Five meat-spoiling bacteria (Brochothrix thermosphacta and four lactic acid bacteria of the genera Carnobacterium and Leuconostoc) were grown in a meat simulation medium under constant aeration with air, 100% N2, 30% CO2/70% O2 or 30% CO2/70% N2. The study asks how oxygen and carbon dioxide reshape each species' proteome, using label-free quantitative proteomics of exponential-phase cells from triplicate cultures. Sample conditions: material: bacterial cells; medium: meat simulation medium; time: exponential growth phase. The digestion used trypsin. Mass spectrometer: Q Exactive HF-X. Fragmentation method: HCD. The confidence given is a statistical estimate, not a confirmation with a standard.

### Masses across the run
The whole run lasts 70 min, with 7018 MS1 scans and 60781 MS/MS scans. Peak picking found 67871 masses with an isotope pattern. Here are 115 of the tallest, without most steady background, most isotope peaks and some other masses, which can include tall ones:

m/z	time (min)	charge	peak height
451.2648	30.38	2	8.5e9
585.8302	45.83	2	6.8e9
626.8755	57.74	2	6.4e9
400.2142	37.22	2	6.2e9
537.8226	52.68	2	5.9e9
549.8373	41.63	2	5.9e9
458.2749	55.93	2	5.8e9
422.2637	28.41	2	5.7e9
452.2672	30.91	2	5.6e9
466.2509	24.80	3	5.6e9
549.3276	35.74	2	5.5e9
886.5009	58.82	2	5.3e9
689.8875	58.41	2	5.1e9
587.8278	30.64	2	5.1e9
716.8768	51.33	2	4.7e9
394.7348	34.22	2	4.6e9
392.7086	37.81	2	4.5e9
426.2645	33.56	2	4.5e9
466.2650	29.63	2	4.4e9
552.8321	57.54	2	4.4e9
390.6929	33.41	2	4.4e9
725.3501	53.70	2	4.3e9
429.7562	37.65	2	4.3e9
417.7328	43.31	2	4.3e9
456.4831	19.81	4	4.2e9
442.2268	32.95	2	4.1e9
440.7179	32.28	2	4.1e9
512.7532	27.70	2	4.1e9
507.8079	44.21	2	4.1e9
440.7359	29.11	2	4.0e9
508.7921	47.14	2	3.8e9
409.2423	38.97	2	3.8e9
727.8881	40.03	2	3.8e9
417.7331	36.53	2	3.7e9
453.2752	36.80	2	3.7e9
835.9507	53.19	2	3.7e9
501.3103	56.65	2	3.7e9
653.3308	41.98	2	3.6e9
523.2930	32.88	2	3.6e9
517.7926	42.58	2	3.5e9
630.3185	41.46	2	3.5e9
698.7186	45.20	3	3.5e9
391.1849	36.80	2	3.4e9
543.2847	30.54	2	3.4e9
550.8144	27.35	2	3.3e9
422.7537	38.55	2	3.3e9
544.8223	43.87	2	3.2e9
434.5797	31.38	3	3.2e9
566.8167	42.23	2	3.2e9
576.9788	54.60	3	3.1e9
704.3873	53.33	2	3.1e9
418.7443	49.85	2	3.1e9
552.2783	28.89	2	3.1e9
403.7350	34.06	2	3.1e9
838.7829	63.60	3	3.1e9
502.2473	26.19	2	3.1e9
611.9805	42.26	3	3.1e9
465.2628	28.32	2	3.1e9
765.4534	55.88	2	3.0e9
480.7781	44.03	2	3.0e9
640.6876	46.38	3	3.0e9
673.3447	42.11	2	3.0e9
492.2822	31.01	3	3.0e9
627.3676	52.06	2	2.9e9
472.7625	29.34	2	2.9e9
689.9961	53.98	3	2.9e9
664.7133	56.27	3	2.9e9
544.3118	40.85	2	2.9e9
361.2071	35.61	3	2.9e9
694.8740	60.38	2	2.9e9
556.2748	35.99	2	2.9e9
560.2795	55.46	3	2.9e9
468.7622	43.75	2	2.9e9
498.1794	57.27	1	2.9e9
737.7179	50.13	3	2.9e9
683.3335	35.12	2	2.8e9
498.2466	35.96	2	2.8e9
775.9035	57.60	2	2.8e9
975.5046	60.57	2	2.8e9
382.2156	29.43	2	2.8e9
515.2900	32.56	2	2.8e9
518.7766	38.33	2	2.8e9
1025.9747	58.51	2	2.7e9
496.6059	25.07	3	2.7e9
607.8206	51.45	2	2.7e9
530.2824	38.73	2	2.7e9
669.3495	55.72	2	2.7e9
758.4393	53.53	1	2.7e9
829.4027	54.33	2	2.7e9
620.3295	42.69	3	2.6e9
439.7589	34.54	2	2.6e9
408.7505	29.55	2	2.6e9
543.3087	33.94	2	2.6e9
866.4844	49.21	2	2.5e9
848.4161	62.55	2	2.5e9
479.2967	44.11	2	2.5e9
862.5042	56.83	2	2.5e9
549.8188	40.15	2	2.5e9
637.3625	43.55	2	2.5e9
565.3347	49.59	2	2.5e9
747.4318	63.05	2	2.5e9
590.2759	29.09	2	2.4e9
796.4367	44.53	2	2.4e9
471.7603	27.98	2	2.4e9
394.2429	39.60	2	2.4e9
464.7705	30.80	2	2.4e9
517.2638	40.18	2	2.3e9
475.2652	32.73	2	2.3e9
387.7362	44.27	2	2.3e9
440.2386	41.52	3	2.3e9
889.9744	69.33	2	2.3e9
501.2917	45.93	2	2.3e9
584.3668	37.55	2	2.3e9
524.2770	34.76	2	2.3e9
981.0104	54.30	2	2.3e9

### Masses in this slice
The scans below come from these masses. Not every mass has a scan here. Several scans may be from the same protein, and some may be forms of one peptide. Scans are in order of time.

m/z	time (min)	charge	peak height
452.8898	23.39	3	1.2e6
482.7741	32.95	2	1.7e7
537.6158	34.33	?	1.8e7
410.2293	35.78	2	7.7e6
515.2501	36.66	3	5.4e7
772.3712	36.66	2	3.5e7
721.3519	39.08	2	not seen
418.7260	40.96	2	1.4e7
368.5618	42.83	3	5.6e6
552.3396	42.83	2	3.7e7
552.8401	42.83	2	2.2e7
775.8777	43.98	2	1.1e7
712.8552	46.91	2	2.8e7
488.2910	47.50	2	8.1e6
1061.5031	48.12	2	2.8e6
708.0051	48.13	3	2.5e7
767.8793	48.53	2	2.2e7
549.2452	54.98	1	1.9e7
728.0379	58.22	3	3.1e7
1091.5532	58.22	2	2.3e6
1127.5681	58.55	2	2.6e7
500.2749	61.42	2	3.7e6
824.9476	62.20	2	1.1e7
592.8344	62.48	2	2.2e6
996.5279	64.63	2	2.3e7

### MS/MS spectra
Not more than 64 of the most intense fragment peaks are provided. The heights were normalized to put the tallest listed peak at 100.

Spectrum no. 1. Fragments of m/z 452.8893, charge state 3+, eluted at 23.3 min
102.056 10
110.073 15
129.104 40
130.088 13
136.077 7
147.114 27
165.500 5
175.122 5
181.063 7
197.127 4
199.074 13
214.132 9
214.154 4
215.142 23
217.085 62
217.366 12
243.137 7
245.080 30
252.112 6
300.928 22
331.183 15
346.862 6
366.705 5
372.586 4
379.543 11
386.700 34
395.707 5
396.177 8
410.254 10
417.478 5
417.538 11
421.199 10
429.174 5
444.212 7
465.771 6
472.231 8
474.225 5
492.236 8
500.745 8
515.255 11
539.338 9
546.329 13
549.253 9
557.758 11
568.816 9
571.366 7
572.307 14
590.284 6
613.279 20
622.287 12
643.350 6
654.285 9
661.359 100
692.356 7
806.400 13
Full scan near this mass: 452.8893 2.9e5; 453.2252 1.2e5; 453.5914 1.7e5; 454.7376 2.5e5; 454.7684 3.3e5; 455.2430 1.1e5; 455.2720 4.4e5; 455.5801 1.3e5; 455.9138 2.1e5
Matched peaks: 102.056 is E immonium, 110.073 is H immonium, 129.104 is y1-18, 130.088 is y1-17, 147.114 is y1, 215.142 is a2, 243.137 is b2, 444.212 is internal-NSIE, 472.231 is y8^2+, 474.225 is y4-18, 492.236 is y4, 500.745 is y9^2+, 549.253 is y10-17^2+, 613.279 is y11-18^2+, 622.287 is y11^2+, 692.356 is y6, 806.400 is y7
Sequence: LENGHNSIESEK (firm)

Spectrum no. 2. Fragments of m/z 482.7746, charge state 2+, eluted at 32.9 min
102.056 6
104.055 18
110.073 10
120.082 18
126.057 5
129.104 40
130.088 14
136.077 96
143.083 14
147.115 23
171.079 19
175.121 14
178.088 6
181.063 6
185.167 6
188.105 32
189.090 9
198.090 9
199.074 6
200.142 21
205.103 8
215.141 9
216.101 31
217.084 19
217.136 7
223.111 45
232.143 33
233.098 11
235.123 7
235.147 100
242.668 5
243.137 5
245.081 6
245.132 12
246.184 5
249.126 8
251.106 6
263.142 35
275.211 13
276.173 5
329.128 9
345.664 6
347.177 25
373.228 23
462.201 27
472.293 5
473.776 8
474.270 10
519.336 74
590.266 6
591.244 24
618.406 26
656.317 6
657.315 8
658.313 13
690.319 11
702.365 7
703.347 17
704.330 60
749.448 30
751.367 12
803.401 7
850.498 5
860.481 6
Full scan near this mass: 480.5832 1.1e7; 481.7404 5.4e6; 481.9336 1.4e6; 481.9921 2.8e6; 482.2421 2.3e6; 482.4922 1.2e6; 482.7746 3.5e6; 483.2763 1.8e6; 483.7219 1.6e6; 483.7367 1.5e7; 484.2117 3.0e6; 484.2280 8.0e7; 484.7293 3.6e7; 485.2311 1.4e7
Matched peaks: 104.055 is M immonium, 120.082 is F immonium, 129.104 is y1-18, 130.088 is y1-17, 147.115 is y1, 188.105 is a2, 198.090 is b2-18, 199.074 is b2-17, 216.101 is b2, 275.211 is y2, 373.228 is internal-PFK, 519.336 is y4, 618.406 is y5, 749.448 is y6, 850.498 is y7
Sequence: NTMVPFKK (firm)

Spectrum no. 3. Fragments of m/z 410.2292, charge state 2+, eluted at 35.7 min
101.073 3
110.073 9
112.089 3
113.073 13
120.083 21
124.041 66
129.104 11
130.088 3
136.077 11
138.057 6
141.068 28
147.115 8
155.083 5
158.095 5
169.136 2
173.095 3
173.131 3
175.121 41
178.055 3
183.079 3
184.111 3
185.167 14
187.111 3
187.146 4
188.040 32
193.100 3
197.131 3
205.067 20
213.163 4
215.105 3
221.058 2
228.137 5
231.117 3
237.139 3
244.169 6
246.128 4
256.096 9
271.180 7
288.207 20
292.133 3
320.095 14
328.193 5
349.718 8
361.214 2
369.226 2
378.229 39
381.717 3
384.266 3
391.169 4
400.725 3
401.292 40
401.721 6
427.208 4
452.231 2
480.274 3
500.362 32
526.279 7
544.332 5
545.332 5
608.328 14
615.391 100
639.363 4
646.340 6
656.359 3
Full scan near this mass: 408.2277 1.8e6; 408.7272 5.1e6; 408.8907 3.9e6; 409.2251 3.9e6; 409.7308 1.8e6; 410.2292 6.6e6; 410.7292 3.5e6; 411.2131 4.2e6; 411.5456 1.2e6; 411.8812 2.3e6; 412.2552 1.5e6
Matched peaks: 112.089 is R-17 immonium, 141.068 is b2-64, 158.095 is y1-17, 175.121 is y1, 185.167 is internal-VI-28, 187.111 is internal-DV-28, 205.067 is b2, 213.163 is internal-VI, 215.105 is internal-DV, 256.096 is b3-64, 271.180 is y2-17, 288.207 is y2, 320.095 is b3, 328.193 is internal-DVI, 349.718 is y6-64^2+, 378.229 is prec-64^2+, 381.717 is y6^2+, 384.266 is y3-17, 401.292 is y3, 500.362 is y4, 615.391 is y5
Sequence: GM[Oxidation]DVILR (firm)

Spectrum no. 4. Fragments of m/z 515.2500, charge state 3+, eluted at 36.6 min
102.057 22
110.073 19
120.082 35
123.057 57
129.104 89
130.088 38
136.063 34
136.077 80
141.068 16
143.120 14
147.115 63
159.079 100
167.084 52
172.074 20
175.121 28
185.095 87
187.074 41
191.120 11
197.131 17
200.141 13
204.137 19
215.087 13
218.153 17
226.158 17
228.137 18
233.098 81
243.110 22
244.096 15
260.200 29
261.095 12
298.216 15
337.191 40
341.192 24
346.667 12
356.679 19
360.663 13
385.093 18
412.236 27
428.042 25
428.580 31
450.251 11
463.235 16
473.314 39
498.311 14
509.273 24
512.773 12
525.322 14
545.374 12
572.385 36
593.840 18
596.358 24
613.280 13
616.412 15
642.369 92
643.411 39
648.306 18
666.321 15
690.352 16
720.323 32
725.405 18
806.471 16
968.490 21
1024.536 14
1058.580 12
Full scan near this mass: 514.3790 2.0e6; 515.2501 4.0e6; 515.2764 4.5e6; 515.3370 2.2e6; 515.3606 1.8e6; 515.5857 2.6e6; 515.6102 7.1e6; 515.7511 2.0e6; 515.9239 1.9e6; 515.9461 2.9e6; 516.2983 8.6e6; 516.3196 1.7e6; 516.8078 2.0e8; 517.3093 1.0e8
Matched peaks: 102.057 is E immonium, 110.073 is H immonium, 120.082 is F immonium, 129.104 is y1-18, 130.088 is y1-17, 147.115 is y1, 159.079 is a2, 187.074 is b2, 204.137 is y2, 243.110 is internal-AGN, 244.096 is b3, 412.236 is y4, 525.322 is y5, 596.358 is y6, 725.405 is y7, 968.490 is y9
Sequence: DAGNAFDQEAIAHGK (firm)

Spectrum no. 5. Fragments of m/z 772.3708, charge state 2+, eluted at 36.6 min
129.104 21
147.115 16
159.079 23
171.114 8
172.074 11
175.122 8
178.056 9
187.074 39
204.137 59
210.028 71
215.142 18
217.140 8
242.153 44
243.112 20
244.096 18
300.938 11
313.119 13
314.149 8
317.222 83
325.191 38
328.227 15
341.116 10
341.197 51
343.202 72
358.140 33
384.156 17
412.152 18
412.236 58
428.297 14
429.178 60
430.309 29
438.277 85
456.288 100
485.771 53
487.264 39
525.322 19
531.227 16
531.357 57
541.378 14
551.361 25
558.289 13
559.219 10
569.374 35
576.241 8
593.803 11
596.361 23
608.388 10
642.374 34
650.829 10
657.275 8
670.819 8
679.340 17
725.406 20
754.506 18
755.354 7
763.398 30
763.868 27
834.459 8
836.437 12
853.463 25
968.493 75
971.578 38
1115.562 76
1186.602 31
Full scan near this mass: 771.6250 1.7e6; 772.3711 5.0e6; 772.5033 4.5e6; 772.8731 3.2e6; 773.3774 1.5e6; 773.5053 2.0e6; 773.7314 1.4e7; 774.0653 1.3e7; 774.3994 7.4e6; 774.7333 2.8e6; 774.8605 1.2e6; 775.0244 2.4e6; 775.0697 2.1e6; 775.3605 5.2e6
The same neutral mass as scan 4, at another charge and at about the same time. The peaks in common include scan 4's b3, y1, y2, y4, y5, y6, y7 and y9.
Matched peaks: 129.104 is y1-18, 147.115 is y1, 159.079 is a2, 187.074 is b2, 204.137 is y2, 243.112 is internal-AGN, 244.096 is b3, 314.149 is internal-AGNA, 341.116 is b4-17, 341.197 is y3, 358.140 is b4, 412.152 is b5-17, 412.236 is y4, 429.178 is b5, 525.322 is y5, 558.289 is y10^2+, 559.219 is b6-17, 593.803 is y11^2+, 596.361 is y6, 650.829 is y12^2+, 670.819 is y13-17^2+, 679.340 is y13^2+, 725.406 is y7, 836.437 is y8-17, 853.463 is y8, 968.493 is y9, 1115.562 is y10, 1186.602 is y11
Sequence: DAGNAFDQEAIAHGK (firm)

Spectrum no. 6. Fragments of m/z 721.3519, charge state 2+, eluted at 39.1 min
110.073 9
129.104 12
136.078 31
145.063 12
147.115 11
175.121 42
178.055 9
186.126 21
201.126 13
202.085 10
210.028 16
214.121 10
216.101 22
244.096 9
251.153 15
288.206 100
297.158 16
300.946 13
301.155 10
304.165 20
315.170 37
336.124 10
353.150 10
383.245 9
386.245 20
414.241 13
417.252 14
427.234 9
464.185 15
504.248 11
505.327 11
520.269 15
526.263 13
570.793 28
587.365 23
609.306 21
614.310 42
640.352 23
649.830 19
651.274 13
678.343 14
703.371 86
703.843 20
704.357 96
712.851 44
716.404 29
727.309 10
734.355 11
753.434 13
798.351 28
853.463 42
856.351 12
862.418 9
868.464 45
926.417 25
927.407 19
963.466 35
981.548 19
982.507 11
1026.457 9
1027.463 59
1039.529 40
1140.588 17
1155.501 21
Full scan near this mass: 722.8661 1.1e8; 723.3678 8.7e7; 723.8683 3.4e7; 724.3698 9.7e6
Matched peaks: 175.121 is y1, 201.126 is b2, 297.158 is b3-18, 304.165 is y2, 315.170 is b3, 386.245 is a4, 414.241 is b4, 504.248 is y4, 734.355 is y6-64, 798.351 is y6, 862.418 is y7-64, 926.417 is y7, 963.466 is y8-64, 1027.463 is y8
Sequence: LSNVTQFM[Oxidation]AEER as its M+1 isotope (firm)

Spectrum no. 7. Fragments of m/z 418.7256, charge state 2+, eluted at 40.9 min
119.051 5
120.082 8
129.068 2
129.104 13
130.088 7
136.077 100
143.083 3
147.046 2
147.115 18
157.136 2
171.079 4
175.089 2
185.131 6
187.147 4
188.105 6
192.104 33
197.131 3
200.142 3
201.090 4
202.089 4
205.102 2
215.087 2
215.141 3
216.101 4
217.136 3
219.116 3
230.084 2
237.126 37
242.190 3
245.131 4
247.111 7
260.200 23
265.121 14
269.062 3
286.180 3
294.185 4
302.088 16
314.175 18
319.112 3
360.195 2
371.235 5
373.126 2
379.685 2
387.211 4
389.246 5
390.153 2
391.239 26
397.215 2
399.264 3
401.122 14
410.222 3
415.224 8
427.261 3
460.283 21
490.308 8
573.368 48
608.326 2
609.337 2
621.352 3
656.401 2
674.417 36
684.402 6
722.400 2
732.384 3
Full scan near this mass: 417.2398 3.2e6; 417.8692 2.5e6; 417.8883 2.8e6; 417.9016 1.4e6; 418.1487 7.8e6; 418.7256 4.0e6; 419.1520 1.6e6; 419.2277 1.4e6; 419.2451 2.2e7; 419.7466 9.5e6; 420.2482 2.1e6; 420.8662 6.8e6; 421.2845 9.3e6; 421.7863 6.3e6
Relative to scan 2, the neutral mass is about 128.10 Da lighter. The peaks in common include scan 2's b2 and y1. Moved by the same mass: that scan's y4 to 391.239 (y3 here), y5 to 490.308 (y4 here), y6 to 621.352 (y5 here), y7 to 722.400 (y6 here).
Matched peaks: 120.082 is F immonium, 129.104 is y1-18, 130.088 is y1-17, 147.115 is y1, 188.105 is a2, 216.101 is b2, 294.185 is y2, 391.239 is y3, 490.308 is y4, 621.352 is y5, 722.400 is y6
Sequence: NTMVPFK (good)

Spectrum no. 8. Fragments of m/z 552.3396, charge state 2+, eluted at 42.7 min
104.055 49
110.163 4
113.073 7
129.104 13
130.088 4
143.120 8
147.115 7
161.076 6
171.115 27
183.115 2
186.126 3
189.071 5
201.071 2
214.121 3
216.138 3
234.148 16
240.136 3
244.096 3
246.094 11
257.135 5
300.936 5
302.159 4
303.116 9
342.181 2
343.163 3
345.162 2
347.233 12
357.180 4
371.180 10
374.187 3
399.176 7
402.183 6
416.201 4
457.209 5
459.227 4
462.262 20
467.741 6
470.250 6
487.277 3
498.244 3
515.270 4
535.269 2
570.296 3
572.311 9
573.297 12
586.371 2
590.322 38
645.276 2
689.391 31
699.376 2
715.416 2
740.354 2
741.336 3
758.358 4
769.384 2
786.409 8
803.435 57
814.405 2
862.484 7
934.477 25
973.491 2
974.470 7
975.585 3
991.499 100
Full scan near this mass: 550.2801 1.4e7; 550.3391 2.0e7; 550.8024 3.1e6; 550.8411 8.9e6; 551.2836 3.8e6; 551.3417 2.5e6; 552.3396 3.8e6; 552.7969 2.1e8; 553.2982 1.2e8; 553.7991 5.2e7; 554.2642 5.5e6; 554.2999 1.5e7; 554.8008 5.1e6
Matched peaks: 586.371 is y5, 715.416 is y6, 862.484 is y7
Sequence: KLFEIVAQR (good)

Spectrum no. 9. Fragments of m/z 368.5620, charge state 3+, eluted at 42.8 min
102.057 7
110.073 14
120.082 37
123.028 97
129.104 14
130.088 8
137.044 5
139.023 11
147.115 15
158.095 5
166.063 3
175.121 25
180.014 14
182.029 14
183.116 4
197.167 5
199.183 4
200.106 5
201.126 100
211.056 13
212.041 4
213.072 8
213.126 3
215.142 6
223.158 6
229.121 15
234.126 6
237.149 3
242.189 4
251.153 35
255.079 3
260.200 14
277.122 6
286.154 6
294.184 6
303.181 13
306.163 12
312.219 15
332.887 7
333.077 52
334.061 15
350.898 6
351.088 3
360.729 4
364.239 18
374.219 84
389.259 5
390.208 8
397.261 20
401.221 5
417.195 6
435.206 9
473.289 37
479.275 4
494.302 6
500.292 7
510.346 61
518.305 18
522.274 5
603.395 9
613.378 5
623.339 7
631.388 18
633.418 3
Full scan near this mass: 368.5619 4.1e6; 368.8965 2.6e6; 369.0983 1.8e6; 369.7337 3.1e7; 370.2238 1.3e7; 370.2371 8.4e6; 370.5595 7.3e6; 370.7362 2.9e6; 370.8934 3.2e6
Matched peaks: 102.057 is E immonium, 120.082 is F immonium, 158.095 is y1-17, 175.121 is y1, 237.149 is y4^2+, 242.189 is b2, 286.154 is y2-17, 303.181 is y2, 374.219 is y3, 389.259 is b3, 390.208 is internal-LFE, 473.289 is y4, 500.292 is b4-18, 518.305 is b4, 603.395 is a5, 613.378 is b5-18, 631.388 is b5
Sequence: KLFEIVAQR (firm)

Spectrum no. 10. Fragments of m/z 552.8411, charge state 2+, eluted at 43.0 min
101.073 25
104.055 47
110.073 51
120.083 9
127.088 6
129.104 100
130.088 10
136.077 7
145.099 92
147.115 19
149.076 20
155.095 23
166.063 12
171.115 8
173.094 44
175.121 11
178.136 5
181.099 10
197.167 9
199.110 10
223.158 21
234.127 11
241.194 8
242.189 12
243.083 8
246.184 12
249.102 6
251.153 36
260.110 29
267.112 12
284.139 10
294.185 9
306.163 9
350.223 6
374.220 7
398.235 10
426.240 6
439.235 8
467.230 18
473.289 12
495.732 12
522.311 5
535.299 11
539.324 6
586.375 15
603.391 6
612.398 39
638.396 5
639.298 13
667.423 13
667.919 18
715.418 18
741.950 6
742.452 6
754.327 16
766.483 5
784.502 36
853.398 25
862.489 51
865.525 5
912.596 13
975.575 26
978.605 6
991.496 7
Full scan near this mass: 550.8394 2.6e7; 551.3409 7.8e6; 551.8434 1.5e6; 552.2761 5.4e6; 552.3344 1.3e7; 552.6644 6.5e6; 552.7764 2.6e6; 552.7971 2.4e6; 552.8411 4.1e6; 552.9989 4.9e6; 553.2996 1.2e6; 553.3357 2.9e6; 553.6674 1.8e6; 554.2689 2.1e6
Matched peaks: 101.073 is Q immonium, 120.083 is F immonium, 175.121 is y1, 242.189 is b2, 374.220 is y3, 473.289 is y4, 586.375 is y5, 715.418 is y6, 862.489 is y7, 975.575 is y8
Sequence: KLFEIVAQR as its M+1 isotope (good)

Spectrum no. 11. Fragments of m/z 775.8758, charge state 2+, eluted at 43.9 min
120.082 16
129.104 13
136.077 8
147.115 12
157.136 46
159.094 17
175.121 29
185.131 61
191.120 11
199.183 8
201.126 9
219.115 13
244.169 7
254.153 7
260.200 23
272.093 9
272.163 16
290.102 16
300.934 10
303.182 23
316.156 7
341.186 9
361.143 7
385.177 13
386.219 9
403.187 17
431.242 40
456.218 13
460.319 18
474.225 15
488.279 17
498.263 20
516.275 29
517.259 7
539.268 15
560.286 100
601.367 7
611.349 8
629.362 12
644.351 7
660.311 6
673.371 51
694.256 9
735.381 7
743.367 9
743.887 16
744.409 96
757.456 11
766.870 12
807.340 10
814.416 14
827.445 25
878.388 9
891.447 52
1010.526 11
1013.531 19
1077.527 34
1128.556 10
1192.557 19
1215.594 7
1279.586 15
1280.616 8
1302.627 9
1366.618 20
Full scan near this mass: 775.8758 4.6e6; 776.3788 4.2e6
Matched peaks: 157.136 is a2, 159.094 is W immonium, 175.121 is y1, 185.131 is b2, 244.169 is a3, 254.153 is b3-18, 272.093 is internal-SSD-18, 272.163 is b3, 290.102 is internal-SSD, 303.182 is y2, 341.186 is b4-18, 361.143 is internal-ASSD, 431.242 is y3, 456.218 is b5-18, 474.225 is b5, 539.268 is y8^2+, 560.286 is y4, 660.311 is b6, 673.371 is y5, 744.409 is y6, 766.870 is prec-18^2+, 807.340 is b7, 827.445 is y7-64, 878.388 is b8, 891.447 is y7, 1013.531 is y8-64, 1077.527 is y8, 1128.556 is y9-64, 1192.557 is y9, 1215.594 is y10-64, 1279.586 is y10, 1302.627 is y11-64, 1366.618 is y11
Sequence: LASSDWM[Oxidation]AIEQQR (firm)

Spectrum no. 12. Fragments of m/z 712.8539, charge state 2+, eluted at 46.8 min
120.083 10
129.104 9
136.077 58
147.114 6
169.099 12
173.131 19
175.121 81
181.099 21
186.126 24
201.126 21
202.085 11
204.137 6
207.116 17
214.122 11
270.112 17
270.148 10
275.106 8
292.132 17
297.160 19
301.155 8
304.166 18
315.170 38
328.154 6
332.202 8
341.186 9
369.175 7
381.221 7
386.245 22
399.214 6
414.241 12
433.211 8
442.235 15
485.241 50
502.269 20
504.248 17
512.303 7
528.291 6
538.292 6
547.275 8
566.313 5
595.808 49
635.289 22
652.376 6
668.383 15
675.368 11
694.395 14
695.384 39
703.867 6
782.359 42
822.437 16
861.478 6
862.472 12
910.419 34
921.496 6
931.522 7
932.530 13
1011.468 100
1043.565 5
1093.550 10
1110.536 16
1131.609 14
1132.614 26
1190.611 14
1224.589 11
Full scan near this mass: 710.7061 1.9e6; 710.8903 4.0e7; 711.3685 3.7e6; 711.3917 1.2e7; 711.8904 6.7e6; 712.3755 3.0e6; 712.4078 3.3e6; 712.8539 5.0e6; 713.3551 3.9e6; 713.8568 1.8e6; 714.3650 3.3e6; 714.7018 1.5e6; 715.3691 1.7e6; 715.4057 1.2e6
Matched peaks: 120.083 is F immonium, 173.131 is a2, 175.121 is y1, 186.126 is internal-NV-28, 201.126 is b2, 202.085 is internal-SN, 214.122 is internal-NV, 297.160 is b3-18, 301.155 is internal-SNV, 304.166 is y2, 315.170 is b3, 386.245 is a4, 414.241 is b4, 433.211 is y3, 504.248 is y4, 635.289 is y5, 782.359 is y6, 910.419 is y7, 1011.468 is y8, 1110.536 is y9, 1224.589 is y10
Sequence: LSNVTQFMAEER (firm)

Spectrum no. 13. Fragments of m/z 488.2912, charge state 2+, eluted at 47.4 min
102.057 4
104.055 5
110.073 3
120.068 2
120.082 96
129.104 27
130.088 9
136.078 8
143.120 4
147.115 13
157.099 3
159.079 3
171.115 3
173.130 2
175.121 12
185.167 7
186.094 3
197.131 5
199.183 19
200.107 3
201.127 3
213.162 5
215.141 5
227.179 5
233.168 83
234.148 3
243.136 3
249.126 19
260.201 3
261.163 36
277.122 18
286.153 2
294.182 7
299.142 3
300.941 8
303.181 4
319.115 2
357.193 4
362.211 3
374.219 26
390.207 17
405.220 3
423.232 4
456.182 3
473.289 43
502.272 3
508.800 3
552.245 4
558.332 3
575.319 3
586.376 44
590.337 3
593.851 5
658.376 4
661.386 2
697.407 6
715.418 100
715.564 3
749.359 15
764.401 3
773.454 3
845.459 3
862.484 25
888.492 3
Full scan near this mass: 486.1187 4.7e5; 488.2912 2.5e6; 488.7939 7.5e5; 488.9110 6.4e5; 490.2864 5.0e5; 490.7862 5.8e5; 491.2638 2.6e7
Compared with scan 9, this peptide measures about 128.10 Da lighter. Recurring here: that scan's y1, y2, y3 and y4. Moved by the same mass: scan 9's b3 to 261.163 (b2 here), b4 to 390.207 (b3 here).
Matched peaks: 102.057 is E immonium, 120.082 is F immonium, 143.120 is internal-VA-28, 171.115 is internal-VA, 175.121 is y1, 185.167 is internal-IV-28, 200.107 is internal-AQ, 213.162 is internal-IV, 215.141 is internal-EI-28, 233.168 is a2, 243.136 is internal-EI, 249.126 is internal-FE-28, 261.163 is b2, 277.122 is internal-FE, 286.153 is y2-17, 303.181 is y2, 357.193 is y3-17, 362.211 is a3, 374.219 is y3, 390.207 is b3, 423.232 is y7-17^2+, 473.289 is y4, 586.376 is y5, 697.407 is y6-18, 715.418 is y6, 845.459 is y7-17, 862.484 is y7
Sequence: LFEIVAQR (firm)

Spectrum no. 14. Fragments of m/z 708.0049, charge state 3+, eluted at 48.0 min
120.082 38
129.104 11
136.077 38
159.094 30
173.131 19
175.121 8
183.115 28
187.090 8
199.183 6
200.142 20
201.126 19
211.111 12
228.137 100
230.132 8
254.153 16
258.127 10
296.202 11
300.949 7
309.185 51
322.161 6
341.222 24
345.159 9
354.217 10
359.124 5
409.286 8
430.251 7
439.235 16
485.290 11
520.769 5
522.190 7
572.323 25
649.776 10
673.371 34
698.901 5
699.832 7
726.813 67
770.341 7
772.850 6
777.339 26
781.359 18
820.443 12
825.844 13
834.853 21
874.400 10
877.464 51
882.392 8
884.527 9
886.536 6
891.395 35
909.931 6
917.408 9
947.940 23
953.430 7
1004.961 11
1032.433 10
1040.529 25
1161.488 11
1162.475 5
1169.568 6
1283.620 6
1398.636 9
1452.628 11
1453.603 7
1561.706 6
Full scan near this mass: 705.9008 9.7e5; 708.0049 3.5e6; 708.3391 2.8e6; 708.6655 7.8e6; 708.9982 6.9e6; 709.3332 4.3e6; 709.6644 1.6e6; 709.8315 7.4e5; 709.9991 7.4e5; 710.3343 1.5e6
Matched peaks: 120.082 is F immonium, 136.077 is Y immonium, 175.121 is y1, 200.142 is a2, 211.111 is b2-17, 228.137 is b2, 341.222 is b3, 439.235 is y3, 649.776 is y10^2+, 726.813 is y12^2+, 770.341 is y6, 777.339 is y13^2+, 825.844 is y14-18^2+, 834.853 is y14^2+, 882.392 is y15-18^2+, 891.395 is y15^2+, 917.408 is y7, 947.940 is y16^2+, 1004.961 is y17^2+, 1032.433 is y8, 1161.488 is y9, 1452.628 is y12
Sequence: INILDTPGHEDFSEDTYR (firm)

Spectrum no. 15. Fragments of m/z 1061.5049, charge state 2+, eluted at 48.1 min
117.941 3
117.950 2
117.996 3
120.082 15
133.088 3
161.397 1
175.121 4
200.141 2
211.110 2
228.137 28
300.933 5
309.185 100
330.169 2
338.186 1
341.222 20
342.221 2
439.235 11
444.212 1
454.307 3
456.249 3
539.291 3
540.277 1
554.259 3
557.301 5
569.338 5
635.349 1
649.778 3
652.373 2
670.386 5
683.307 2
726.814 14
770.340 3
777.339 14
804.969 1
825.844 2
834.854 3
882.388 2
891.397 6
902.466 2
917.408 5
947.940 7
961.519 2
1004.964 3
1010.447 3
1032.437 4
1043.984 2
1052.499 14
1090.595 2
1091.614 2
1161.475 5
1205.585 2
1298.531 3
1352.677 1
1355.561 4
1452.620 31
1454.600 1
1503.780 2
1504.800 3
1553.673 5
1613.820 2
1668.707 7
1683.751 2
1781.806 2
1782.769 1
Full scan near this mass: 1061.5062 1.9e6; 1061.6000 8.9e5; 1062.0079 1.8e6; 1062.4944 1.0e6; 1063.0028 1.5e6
Same neutral mass as scan 14, in a different charge state and at about the same time. The peaks in common include that scan's y10^2+, y12, y12^2+, y13^2+, y14^2+, y15^2+, y16^2+ and y17^2+.
Matched peaks: 120.082 is F immonium, 175.121 is y1, 200.141 is a2, 211.110 is b2-17, 228.137 is b2, 330.169 is internal-LDT, 338.186 is y2, 341.222 is b3, 439.235 is y3, 454.307 is b4, 456.249 is internal-NILD, 554.259 is y4, 569.338 is b5, 649.778 is y10^2+, 652.373 is b6-18, 670.386 is b6, 683.307 is y5, 726.814 is y12^2+, 770.340 is y6, 777.339 is y13^2+, 825.844 is y14-18^2+, 834.854 is y14^2+, 882.388 is y15-18^2+, 891.397 is y15^2+, 917.408 is y7, 947.940 is y16^2+, 961.519 is b9, 1004.964 is y17^2+, 1032.437 is y8, 1052.499 is prec-18^2+, 1161.475 is y9, 1205.585 is b11, 1298.531 is y10, 1352.677 is b12, 1355.561 is y11, 1452.620 is y12, 1553.673 is y13, 1668.707 is y14, 1683.751 is b15, 1781.806 is y15
Sequence: INILDTPGHEDFSEDTYR (firm)

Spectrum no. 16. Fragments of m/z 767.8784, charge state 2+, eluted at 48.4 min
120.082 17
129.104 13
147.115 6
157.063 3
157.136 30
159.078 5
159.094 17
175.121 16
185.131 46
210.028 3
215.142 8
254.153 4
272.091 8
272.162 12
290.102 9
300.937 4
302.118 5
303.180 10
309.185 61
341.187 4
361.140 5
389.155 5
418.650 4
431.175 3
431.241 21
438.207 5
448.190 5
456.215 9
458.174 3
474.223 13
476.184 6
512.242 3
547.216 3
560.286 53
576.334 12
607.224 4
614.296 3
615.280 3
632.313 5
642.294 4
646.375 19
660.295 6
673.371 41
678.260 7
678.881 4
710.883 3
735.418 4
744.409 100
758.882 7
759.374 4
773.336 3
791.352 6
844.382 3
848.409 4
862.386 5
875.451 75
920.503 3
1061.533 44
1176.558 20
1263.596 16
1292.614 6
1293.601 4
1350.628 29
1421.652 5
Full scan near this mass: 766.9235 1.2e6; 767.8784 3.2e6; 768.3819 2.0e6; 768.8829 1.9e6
Compared with scan 11, this peptide measures about 15.99 Da lighter. Shared peaks include that scan's b3, b5, y1, y2, y3, y4, y5 and y6. Moved by the same mass: scan 11's b7 to 791.352, b8 to 862.386, y7 to 875.451, y8 to 1061.533, y9 to 1176.558.
Matched peaks: 157.136 is a2, 159.078 is internal-AS, 159.094 is W immonium, 175.121 is y1, 185.131 is b2, 254.153 is b3-18, 272.091 is internal-SSD-18, 272.162 is b3, 290.102 is internal-SSD, 302.118 is internal-DW, 303.180 is y2, 341.187 is b4-18, 361.140 is internal-ASSD, 431.241 is y3, 456.215 is b5-18, 474.223 is b5, 476.184 is internal-SSDW, 560.286 is y4, 642.294 is b6-18, 673.371 is y5, 744.409 is y6, 773.336 is b7-18, 791.352 is b7, 844.382 is b8-18, 862.386 is b8, 875.451 is y7, 1061.533 is y8, 1176.558 is y9, 1263.596 is y10, 1350.628 is y11, 1421.652 is y12
Sequence: LASSDWMAIEQQR (firm)

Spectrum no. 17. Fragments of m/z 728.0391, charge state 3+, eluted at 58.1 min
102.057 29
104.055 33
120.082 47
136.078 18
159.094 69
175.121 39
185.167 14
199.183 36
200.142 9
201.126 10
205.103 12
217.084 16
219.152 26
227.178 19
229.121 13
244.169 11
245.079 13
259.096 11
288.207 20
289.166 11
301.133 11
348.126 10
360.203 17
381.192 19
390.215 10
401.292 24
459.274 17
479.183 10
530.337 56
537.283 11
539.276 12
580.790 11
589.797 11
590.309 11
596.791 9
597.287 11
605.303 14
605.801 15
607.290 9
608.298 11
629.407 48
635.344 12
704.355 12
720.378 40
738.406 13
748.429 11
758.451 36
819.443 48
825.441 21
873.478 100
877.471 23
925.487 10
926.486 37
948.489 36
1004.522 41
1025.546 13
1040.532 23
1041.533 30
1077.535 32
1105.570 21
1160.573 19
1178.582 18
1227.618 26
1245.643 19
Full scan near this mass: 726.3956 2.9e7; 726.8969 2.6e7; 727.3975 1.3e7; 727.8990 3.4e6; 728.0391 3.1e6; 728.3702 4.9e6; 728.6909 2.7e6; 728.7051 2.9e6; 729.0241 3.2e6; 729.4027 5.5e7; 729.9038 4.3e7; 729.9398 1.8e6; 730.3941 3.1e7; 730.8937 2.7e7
Matched peaks: 102.057 is E immonium, 104.055 is M immonium, 175.121 is y1, 199.183 is internal-LL-28, 201.126 is internal-VE-28, 227.178 is internal-LL, 229.121 is internal-VE, 245.079 is internal-DE, 259.096 is internal-EE, 288.207 is y2, 348.126 is internal-TMD, 381.192 is b4, 401.292 is y3, 530.337 is y4, 539.276 is b10^2+, 580.790 is b11-18^2+, 589.797 is b11^2+, 607.290 is b6, 629.407 is y5, 704.355 is y18^3+, 720.378 is b7, 758.451 is y6, 819.443 is b8, 873.478 is y7, 948.489 is b9, 1004.522 is y8, 1077.535 is b10, 1105.570 is y9, 1160.573 is b11-18, 1178.582 is b11
Sequence: ATAHPEIVEETMDEVELLR (firm)
Probable second peptide in the scan: TDFDVELTSAGTAK, charge 2, m/z 727.86; its peaks: 217.084 is b2, 479.183 is b4, 635.344 is y7, 748.429 is y8, 877.471 is y9

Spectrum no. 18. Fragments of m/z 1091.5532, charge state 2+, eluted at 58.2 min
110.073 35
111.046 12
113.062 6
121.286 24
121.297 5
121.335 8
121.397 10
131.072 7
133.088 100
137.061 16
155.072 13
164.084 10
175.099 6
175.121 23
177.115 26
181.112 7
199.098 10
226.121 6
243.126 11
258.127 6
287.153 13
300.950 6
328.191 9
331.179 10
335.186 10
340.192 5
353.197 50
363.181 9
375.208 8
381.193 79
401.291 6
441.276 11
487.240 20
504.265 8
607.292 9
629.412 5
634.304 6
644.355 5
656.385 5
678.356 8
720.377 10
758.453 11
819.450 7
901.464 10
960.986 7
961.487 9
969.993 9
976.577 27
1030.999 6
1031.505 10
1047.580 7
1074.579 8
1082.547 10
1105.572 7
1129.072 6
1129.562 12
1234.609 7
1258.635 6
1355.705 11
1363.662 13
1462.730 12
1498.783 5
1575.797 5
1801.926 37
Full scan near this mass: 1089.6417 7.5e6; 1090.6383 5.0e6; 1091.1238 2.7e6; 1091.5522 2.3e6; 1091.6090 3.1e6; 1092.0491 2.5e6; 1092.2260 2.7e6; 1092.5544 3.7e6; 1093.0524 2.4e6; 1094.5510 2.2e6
The same neutral mass as scan 17, at another charge and at about the same time. Shared peaks include scan 17's b6, b7, b8, y1, y3, y5, y6 and y9.
Matched peaks: 110.073 is H immonium, 175.121 is y1, 226.121 is b3-18, 340.192 is internal-PEI, 353.197 is a4, 363.181 is b4-18, 381.193 is b4, 401.291 is y3, 607.292 is b6, 629.412 is y5, 720.377 is b7, 758.453 is y6, 819.450 is b8, 901.464 is y15^2+, 960.986 is y16-18^2+, 961.487 is y16-17^2+, 969.993 is y16^2+, 1082.547 is prec-18^2+, 1105.572 is y9, 1234.609 is y10, 1363.662 is y11, 1462.730 is y12, 1801.926 is y15
Sequence: ATAHPEIVEETMDEVELLR (firm)

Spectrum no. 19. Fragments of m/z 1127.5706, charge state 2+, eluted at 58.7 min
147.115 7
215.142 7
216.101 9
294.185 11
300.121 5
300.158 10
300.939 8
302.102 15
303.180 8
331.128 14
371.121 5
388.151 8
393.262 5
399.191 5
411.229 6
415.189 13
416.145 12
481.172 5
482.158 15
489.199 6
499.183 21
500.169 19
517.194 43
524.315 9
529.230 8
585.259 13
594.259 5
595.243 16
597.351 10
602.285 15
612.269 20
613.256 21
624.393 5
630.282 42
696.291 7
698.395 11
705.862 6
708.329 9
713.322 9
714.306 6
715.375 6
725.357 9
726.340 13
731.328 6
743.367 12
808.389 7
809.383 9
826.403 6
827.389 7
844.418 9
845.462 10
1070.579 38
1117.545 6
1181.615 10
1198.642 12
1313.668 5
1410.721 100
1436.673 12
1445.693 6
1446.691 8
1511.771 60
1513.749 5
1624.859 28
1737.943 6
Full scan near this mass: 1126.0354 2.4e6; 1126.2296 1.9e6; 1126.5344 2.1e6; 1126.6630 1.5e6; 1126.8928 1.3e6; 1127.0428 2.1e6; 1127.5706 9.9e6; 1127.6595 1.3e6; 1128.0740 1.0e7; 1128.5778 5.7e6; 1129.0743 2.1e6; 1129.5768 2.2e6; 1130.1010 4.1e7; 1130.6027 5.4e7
Matched peaks: 147.115 is y1, 215.142 is internal-IT, 216.101 is b2, 294.185 is y2, 300.158 is internal-GEI, 302.102 is internal-DGE, 331.128 is b3, 371.121 is b4-17, 388.151 is b4, 415.189 is internal-DGEI, 416.145 is internal-NDGE, 489.199 is a5, 499.183 is b5-18, 500.169 is b5-17, 517.194 is b5, 597.351 is y5, 602.285 is a6, 612.269 is b6-18, 613.256 is b6-17, 630.282 is b6, 698.395 is y6, 705.862 is y12^2+, 715.375 is a7, 725.357 is b7-18, 726.340 is b7-17, 743.367 is b7, 826.403 is b8-18, 827.389 is b8-17, 844.418 is b8, 845.462 is y7, 1070.579 is y9, 1181.615 is y10-17, 1198.642 is y10, 1313.668 is y11, 1410.721 is y12, 1511.771 is y13, 1624.859 is y14, 1737.943 is y15
Sequence: TNDGEIITPDQPQFTGFVFK (firm)

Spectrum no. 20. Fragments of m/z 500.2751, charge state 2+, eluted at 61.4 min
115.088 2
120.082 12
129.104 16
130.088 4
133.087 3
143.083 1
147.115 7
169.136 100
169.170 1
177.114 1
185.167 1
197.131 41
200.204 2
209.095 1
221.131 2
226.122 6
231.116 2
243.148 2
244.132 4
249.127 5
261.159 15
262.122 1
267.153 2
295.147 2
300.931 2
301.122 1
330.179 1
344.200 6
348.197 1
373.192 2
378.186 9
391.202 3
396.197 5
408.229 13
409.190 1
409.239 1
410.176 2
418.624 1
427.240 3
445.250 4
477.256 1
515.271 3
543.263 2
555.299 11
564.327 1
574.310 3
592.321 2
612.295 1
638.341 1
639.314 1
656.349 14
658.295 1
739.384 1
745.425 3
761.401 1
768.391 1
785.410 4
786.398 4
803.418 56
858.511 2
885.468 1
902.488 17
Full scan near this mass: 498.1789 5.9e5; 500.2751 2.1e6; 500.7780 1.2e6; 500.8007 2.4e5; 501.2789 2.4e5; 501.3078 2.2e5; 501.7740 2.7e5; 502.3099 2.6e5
Matched peaks: 120.082 is F immonium, 129.104 is y1-18, 130.088 is y1-17, 147.115 is y1, 169.136 is a2, 197.131 is b2, 221.131 is internal-FT-28, 231.116 is internal-FT-18, 243.148 is y2-18, 244.132 is y2-17, 249.127 is internal-FT, 261.159 is y2, 262.122 is internal-FN, 267.153 is internal-FF-28, 295.147 is internal-FF, 344.200 is b3, 348.197 is internal-VFT, 378.186 is internal-FTF-18, 391.202 is y3-17, 396.197 is internal-FTF, 408.229 is y3, 409.190 is internal-FFN, 427.240 is b4-18, 445.250 is b4, 543.263 is internal-FTFF, 555.299 is y4, 564.327 is a5, 574.310 is b5-18, 592.321 is b5, 638.341 is y5-18, 656.349 is y5, 739.384 is b6, 785.410 is y6-18, 786.398 is y6-17, 803.418 is y6, 885.468 is y7-17, 902.488 is y7
Sequence: PVFTFFNK (firm)

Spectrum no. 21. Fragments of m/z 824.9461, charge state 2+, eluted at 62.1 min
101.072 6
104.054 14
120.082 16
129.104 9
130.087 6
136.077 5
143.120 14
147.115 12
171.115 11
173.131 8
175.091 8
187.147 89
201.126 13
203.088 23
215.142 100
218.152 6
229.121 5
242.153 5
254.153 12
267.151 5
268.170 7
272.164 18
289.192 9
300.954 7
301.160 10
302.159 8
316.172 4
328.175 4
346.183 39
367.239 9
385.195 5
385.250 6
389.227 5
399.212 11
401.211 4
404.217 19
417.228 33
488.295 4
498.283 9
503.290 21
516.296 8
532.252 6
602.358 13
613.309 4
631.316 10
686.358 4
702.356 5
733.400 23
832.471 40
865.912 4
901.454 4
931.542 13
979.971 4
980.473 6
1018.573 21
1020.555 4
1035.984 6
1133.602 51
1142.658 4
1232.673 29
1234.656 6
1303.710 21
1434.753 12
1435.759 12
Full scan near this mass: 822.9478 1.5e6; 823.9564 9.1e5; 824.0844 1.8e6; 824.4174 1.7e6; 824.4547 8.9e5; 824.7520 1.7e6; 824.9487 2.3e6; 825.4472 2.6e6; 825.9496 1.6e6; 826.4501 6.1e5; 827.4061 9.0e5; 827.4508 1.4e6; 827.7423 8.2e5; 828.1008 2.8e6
Matched peaks: 104.054 is M immonium, 129.104 is y1-18, 130.087 is y1-17, 143.120 is internal-AV-28, 147.115 is y1, 171.115 is internal-AV, 175.091 is internal-MA-28, 187.147 is a2, 201.126 is y2-17, 203.088 is internal-MA, 215.142 is b2, 218.152 is y2, 272.164 is y3-17, 289.192 is y3, 302.159 is internal-MAV, 316.172 is internal-LMA, 328.175 is b3-18, 346.183 is b3, 399.212 is b4-18, 401.211 is internal-VDSV, 404.217 is y4, 488.295 is a5, 498.283 is b5-18, 503.290 is y5, 516.296 is b5, 602.358 is y6, 613.309 is b6-18, 631.316 is b6, 733.400 is y7, 832.471 is y8, 931.542 is y9, 1018.573 is y10, 1133.602 is y11, 1232.673 is y12, 1303.710 is y13, 1434.753 is y14, 1435.759 is y14 13C
Sequence: TLMAVDSVVMVVDAAK (firm)

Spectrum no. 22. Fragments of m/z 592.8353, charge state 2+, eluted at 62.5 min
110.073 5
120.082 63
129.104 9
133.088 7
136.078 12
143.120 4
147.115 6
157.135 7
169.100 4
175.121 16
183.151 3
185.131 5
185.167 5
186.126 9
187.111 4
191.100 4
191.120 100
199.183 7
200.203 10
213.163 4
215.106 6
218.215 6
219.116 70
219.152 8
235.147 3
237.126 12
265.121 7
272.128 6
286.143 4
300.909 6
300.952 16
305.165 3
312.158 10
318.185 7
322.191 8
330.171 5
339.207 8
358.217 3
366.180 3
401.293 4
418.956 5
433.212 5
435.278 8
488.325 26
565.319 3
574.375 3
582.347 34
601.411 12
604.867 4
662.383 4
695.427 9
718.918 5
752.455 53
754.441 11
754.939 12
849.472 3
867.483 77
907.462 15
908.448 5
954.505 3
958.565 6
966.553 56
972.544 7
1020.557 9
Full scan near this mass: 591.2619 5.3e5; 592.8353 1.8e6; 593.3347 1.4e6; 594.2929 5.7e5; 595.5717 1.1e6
Matched peaks: 120.082 is F immonium, 175.121 is y1, 187.111 is internal-VD-28, 191.120 is a2, 215.106 is internal-VD, 219.116 is b2, 272.128 is internal-VDG, 286.143 is internal-DGI, 305.165 is y2-17, 318.185 is b3, 322.191 is y2, 433.212 is b4, 435.278 is y3, 565.319 is y4-17, 582.347 is y4, 695.427 is y5, 752.455 is y6, 849.472 is y7-18, 867.483 is y7, 966.553 is y8
Sequence: AFVDGIFIFR (firm)

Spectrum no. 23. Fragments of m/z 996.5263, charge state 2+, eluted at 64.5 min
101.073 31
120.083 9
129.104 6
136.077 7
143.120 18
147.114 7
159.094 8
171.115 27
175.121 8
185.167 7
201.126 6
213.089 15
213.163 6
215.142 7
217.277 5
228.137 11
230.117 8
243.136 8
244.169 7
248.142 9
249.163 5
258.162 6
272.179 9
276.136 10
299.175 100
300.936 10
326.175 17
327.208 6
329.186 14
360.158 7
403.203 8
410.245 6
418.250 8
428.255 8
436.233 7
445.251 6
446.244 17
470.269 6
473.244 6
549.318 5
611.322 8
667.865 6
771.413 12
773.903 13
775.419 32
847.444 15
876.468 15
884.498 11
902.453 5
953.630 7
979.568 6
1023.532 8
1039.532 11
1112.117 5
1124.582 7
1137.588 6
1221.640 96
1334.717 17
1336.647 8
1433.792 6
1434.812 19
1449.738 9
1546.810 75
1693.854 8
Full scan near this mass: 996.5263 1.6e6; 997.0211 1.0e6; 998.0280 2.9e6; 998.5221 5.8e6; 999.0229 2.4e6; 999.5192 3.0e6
Matched peaks: 101.073 is Q immonium, 120.083 is F immonium, 143.120 is a2, 171.115 is b2, 175.121 is y1, 213.089 is internal-PD, 215.142 is internal-EL-28, 228.137 is internal-VQ, 243.136 is internal-EL, 248.142 is internal-QF-28, 276.136 is internal-QF, 299.175 is b3, 326.175 is internal-PDL, 360.158 is internal-FPD, 418.250 is a4, 436.233 is y3, 446.244 is b4, 473.244 is internal-FPDL, 549.318 is y4, 611.322 is y10^2+, 667.865 is y11^2+, 771.413 is b7, 773.903 is y13^2+, 775.419 is y6, 847.444 is y14^2+, 876.468 is y7, 902.453 is y15-18^2+, 1023.532 is y8, 1124.582 is y9, 1221.640 is y10, 1334.717 is y11, 1449.738 is y12, 1546.810 is y13, 1693.854 is y14
Sequence: AVQFPDLPTFTPELFNR (firm)

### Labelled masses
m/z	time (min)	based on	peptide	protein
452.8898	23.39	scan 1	LENGHNSIESEK	Helix-turn-helix transcriptional regulator (A0AB35FZL6)
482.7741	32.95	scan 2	NTMVPFKK	prfC
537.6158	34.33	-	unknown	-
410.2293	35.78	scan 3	GM[Oxidation]DVILR	prfC
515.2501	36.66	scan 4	DAGNAFDQEAIAHGK	prfC
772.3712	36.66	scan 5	DAGNAFDQEAIAHGK	prfC
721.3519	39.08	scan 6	LSNVTQFM[Oxidation]AEER as its M+1 isotope	prfC
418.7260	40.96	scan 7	NTMVPFK	prfC
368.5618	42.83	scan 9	KLFEIVAQR	prfC
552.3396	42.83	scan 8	KLFEIVAQR	prfC
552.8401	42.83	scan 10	KLFEIVAQR as its M+1 isotope	prfC
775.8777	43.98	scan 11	LASSDWM[Oxidation]AIEQQR	prfC
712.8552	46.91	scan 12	LSNVTQFMAEER	prfC
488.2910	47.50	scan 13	LFEIVAQR	prfC
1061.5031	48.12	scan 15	INILDTPGHEDFSEDTYR	prfC
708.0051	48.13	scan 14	INILDTPGHEDFSEDTYR	prfC
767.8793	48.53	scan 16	LASSDWMAIEQQR	prfC
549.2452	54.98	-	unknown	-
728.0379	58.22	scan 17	ATAHPEIVEETMDEVELLR	prfC
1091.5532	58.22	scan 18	ATAHPEIVEETMDEVELLR	prfC
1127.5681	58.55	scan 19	TNDGEIITPDQPQFTGFVFK	prfC
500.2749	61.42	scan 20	PVFTFFNK	prfC
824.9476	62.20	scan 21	TLMAVDSVVMVVDAAK	prfC
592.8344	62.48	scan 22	AFVDGIFIFR	Helix-turn-helix transcriptional regulator (A0AB35FZL6)
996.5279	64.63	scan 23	AVQFPDLPTFTPELFNR	prfC

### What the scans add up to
- Scans 1 and 22: 2 peptides of Helix-turn-helix transcriptional regulator (KII88_06065, A0AB35FZL6). These scans cover residues 35-46 and 153-162 of its 298 residues.
- Scans 2, 3, 4, 5, 6, 7, 8, 9, 10, 11, 12, 13, 14, 15, 16, 17, 18, 19, 20, 21 and 23: 14 peptides of Peptide chain release factor 3 (prfC, A0AB35FXF5). These scans cover residues 52-64, 82-115, 123-131, 134-141, 186-227, 261-280, 306-312, 320-331 and 363-379 of its 503 residues.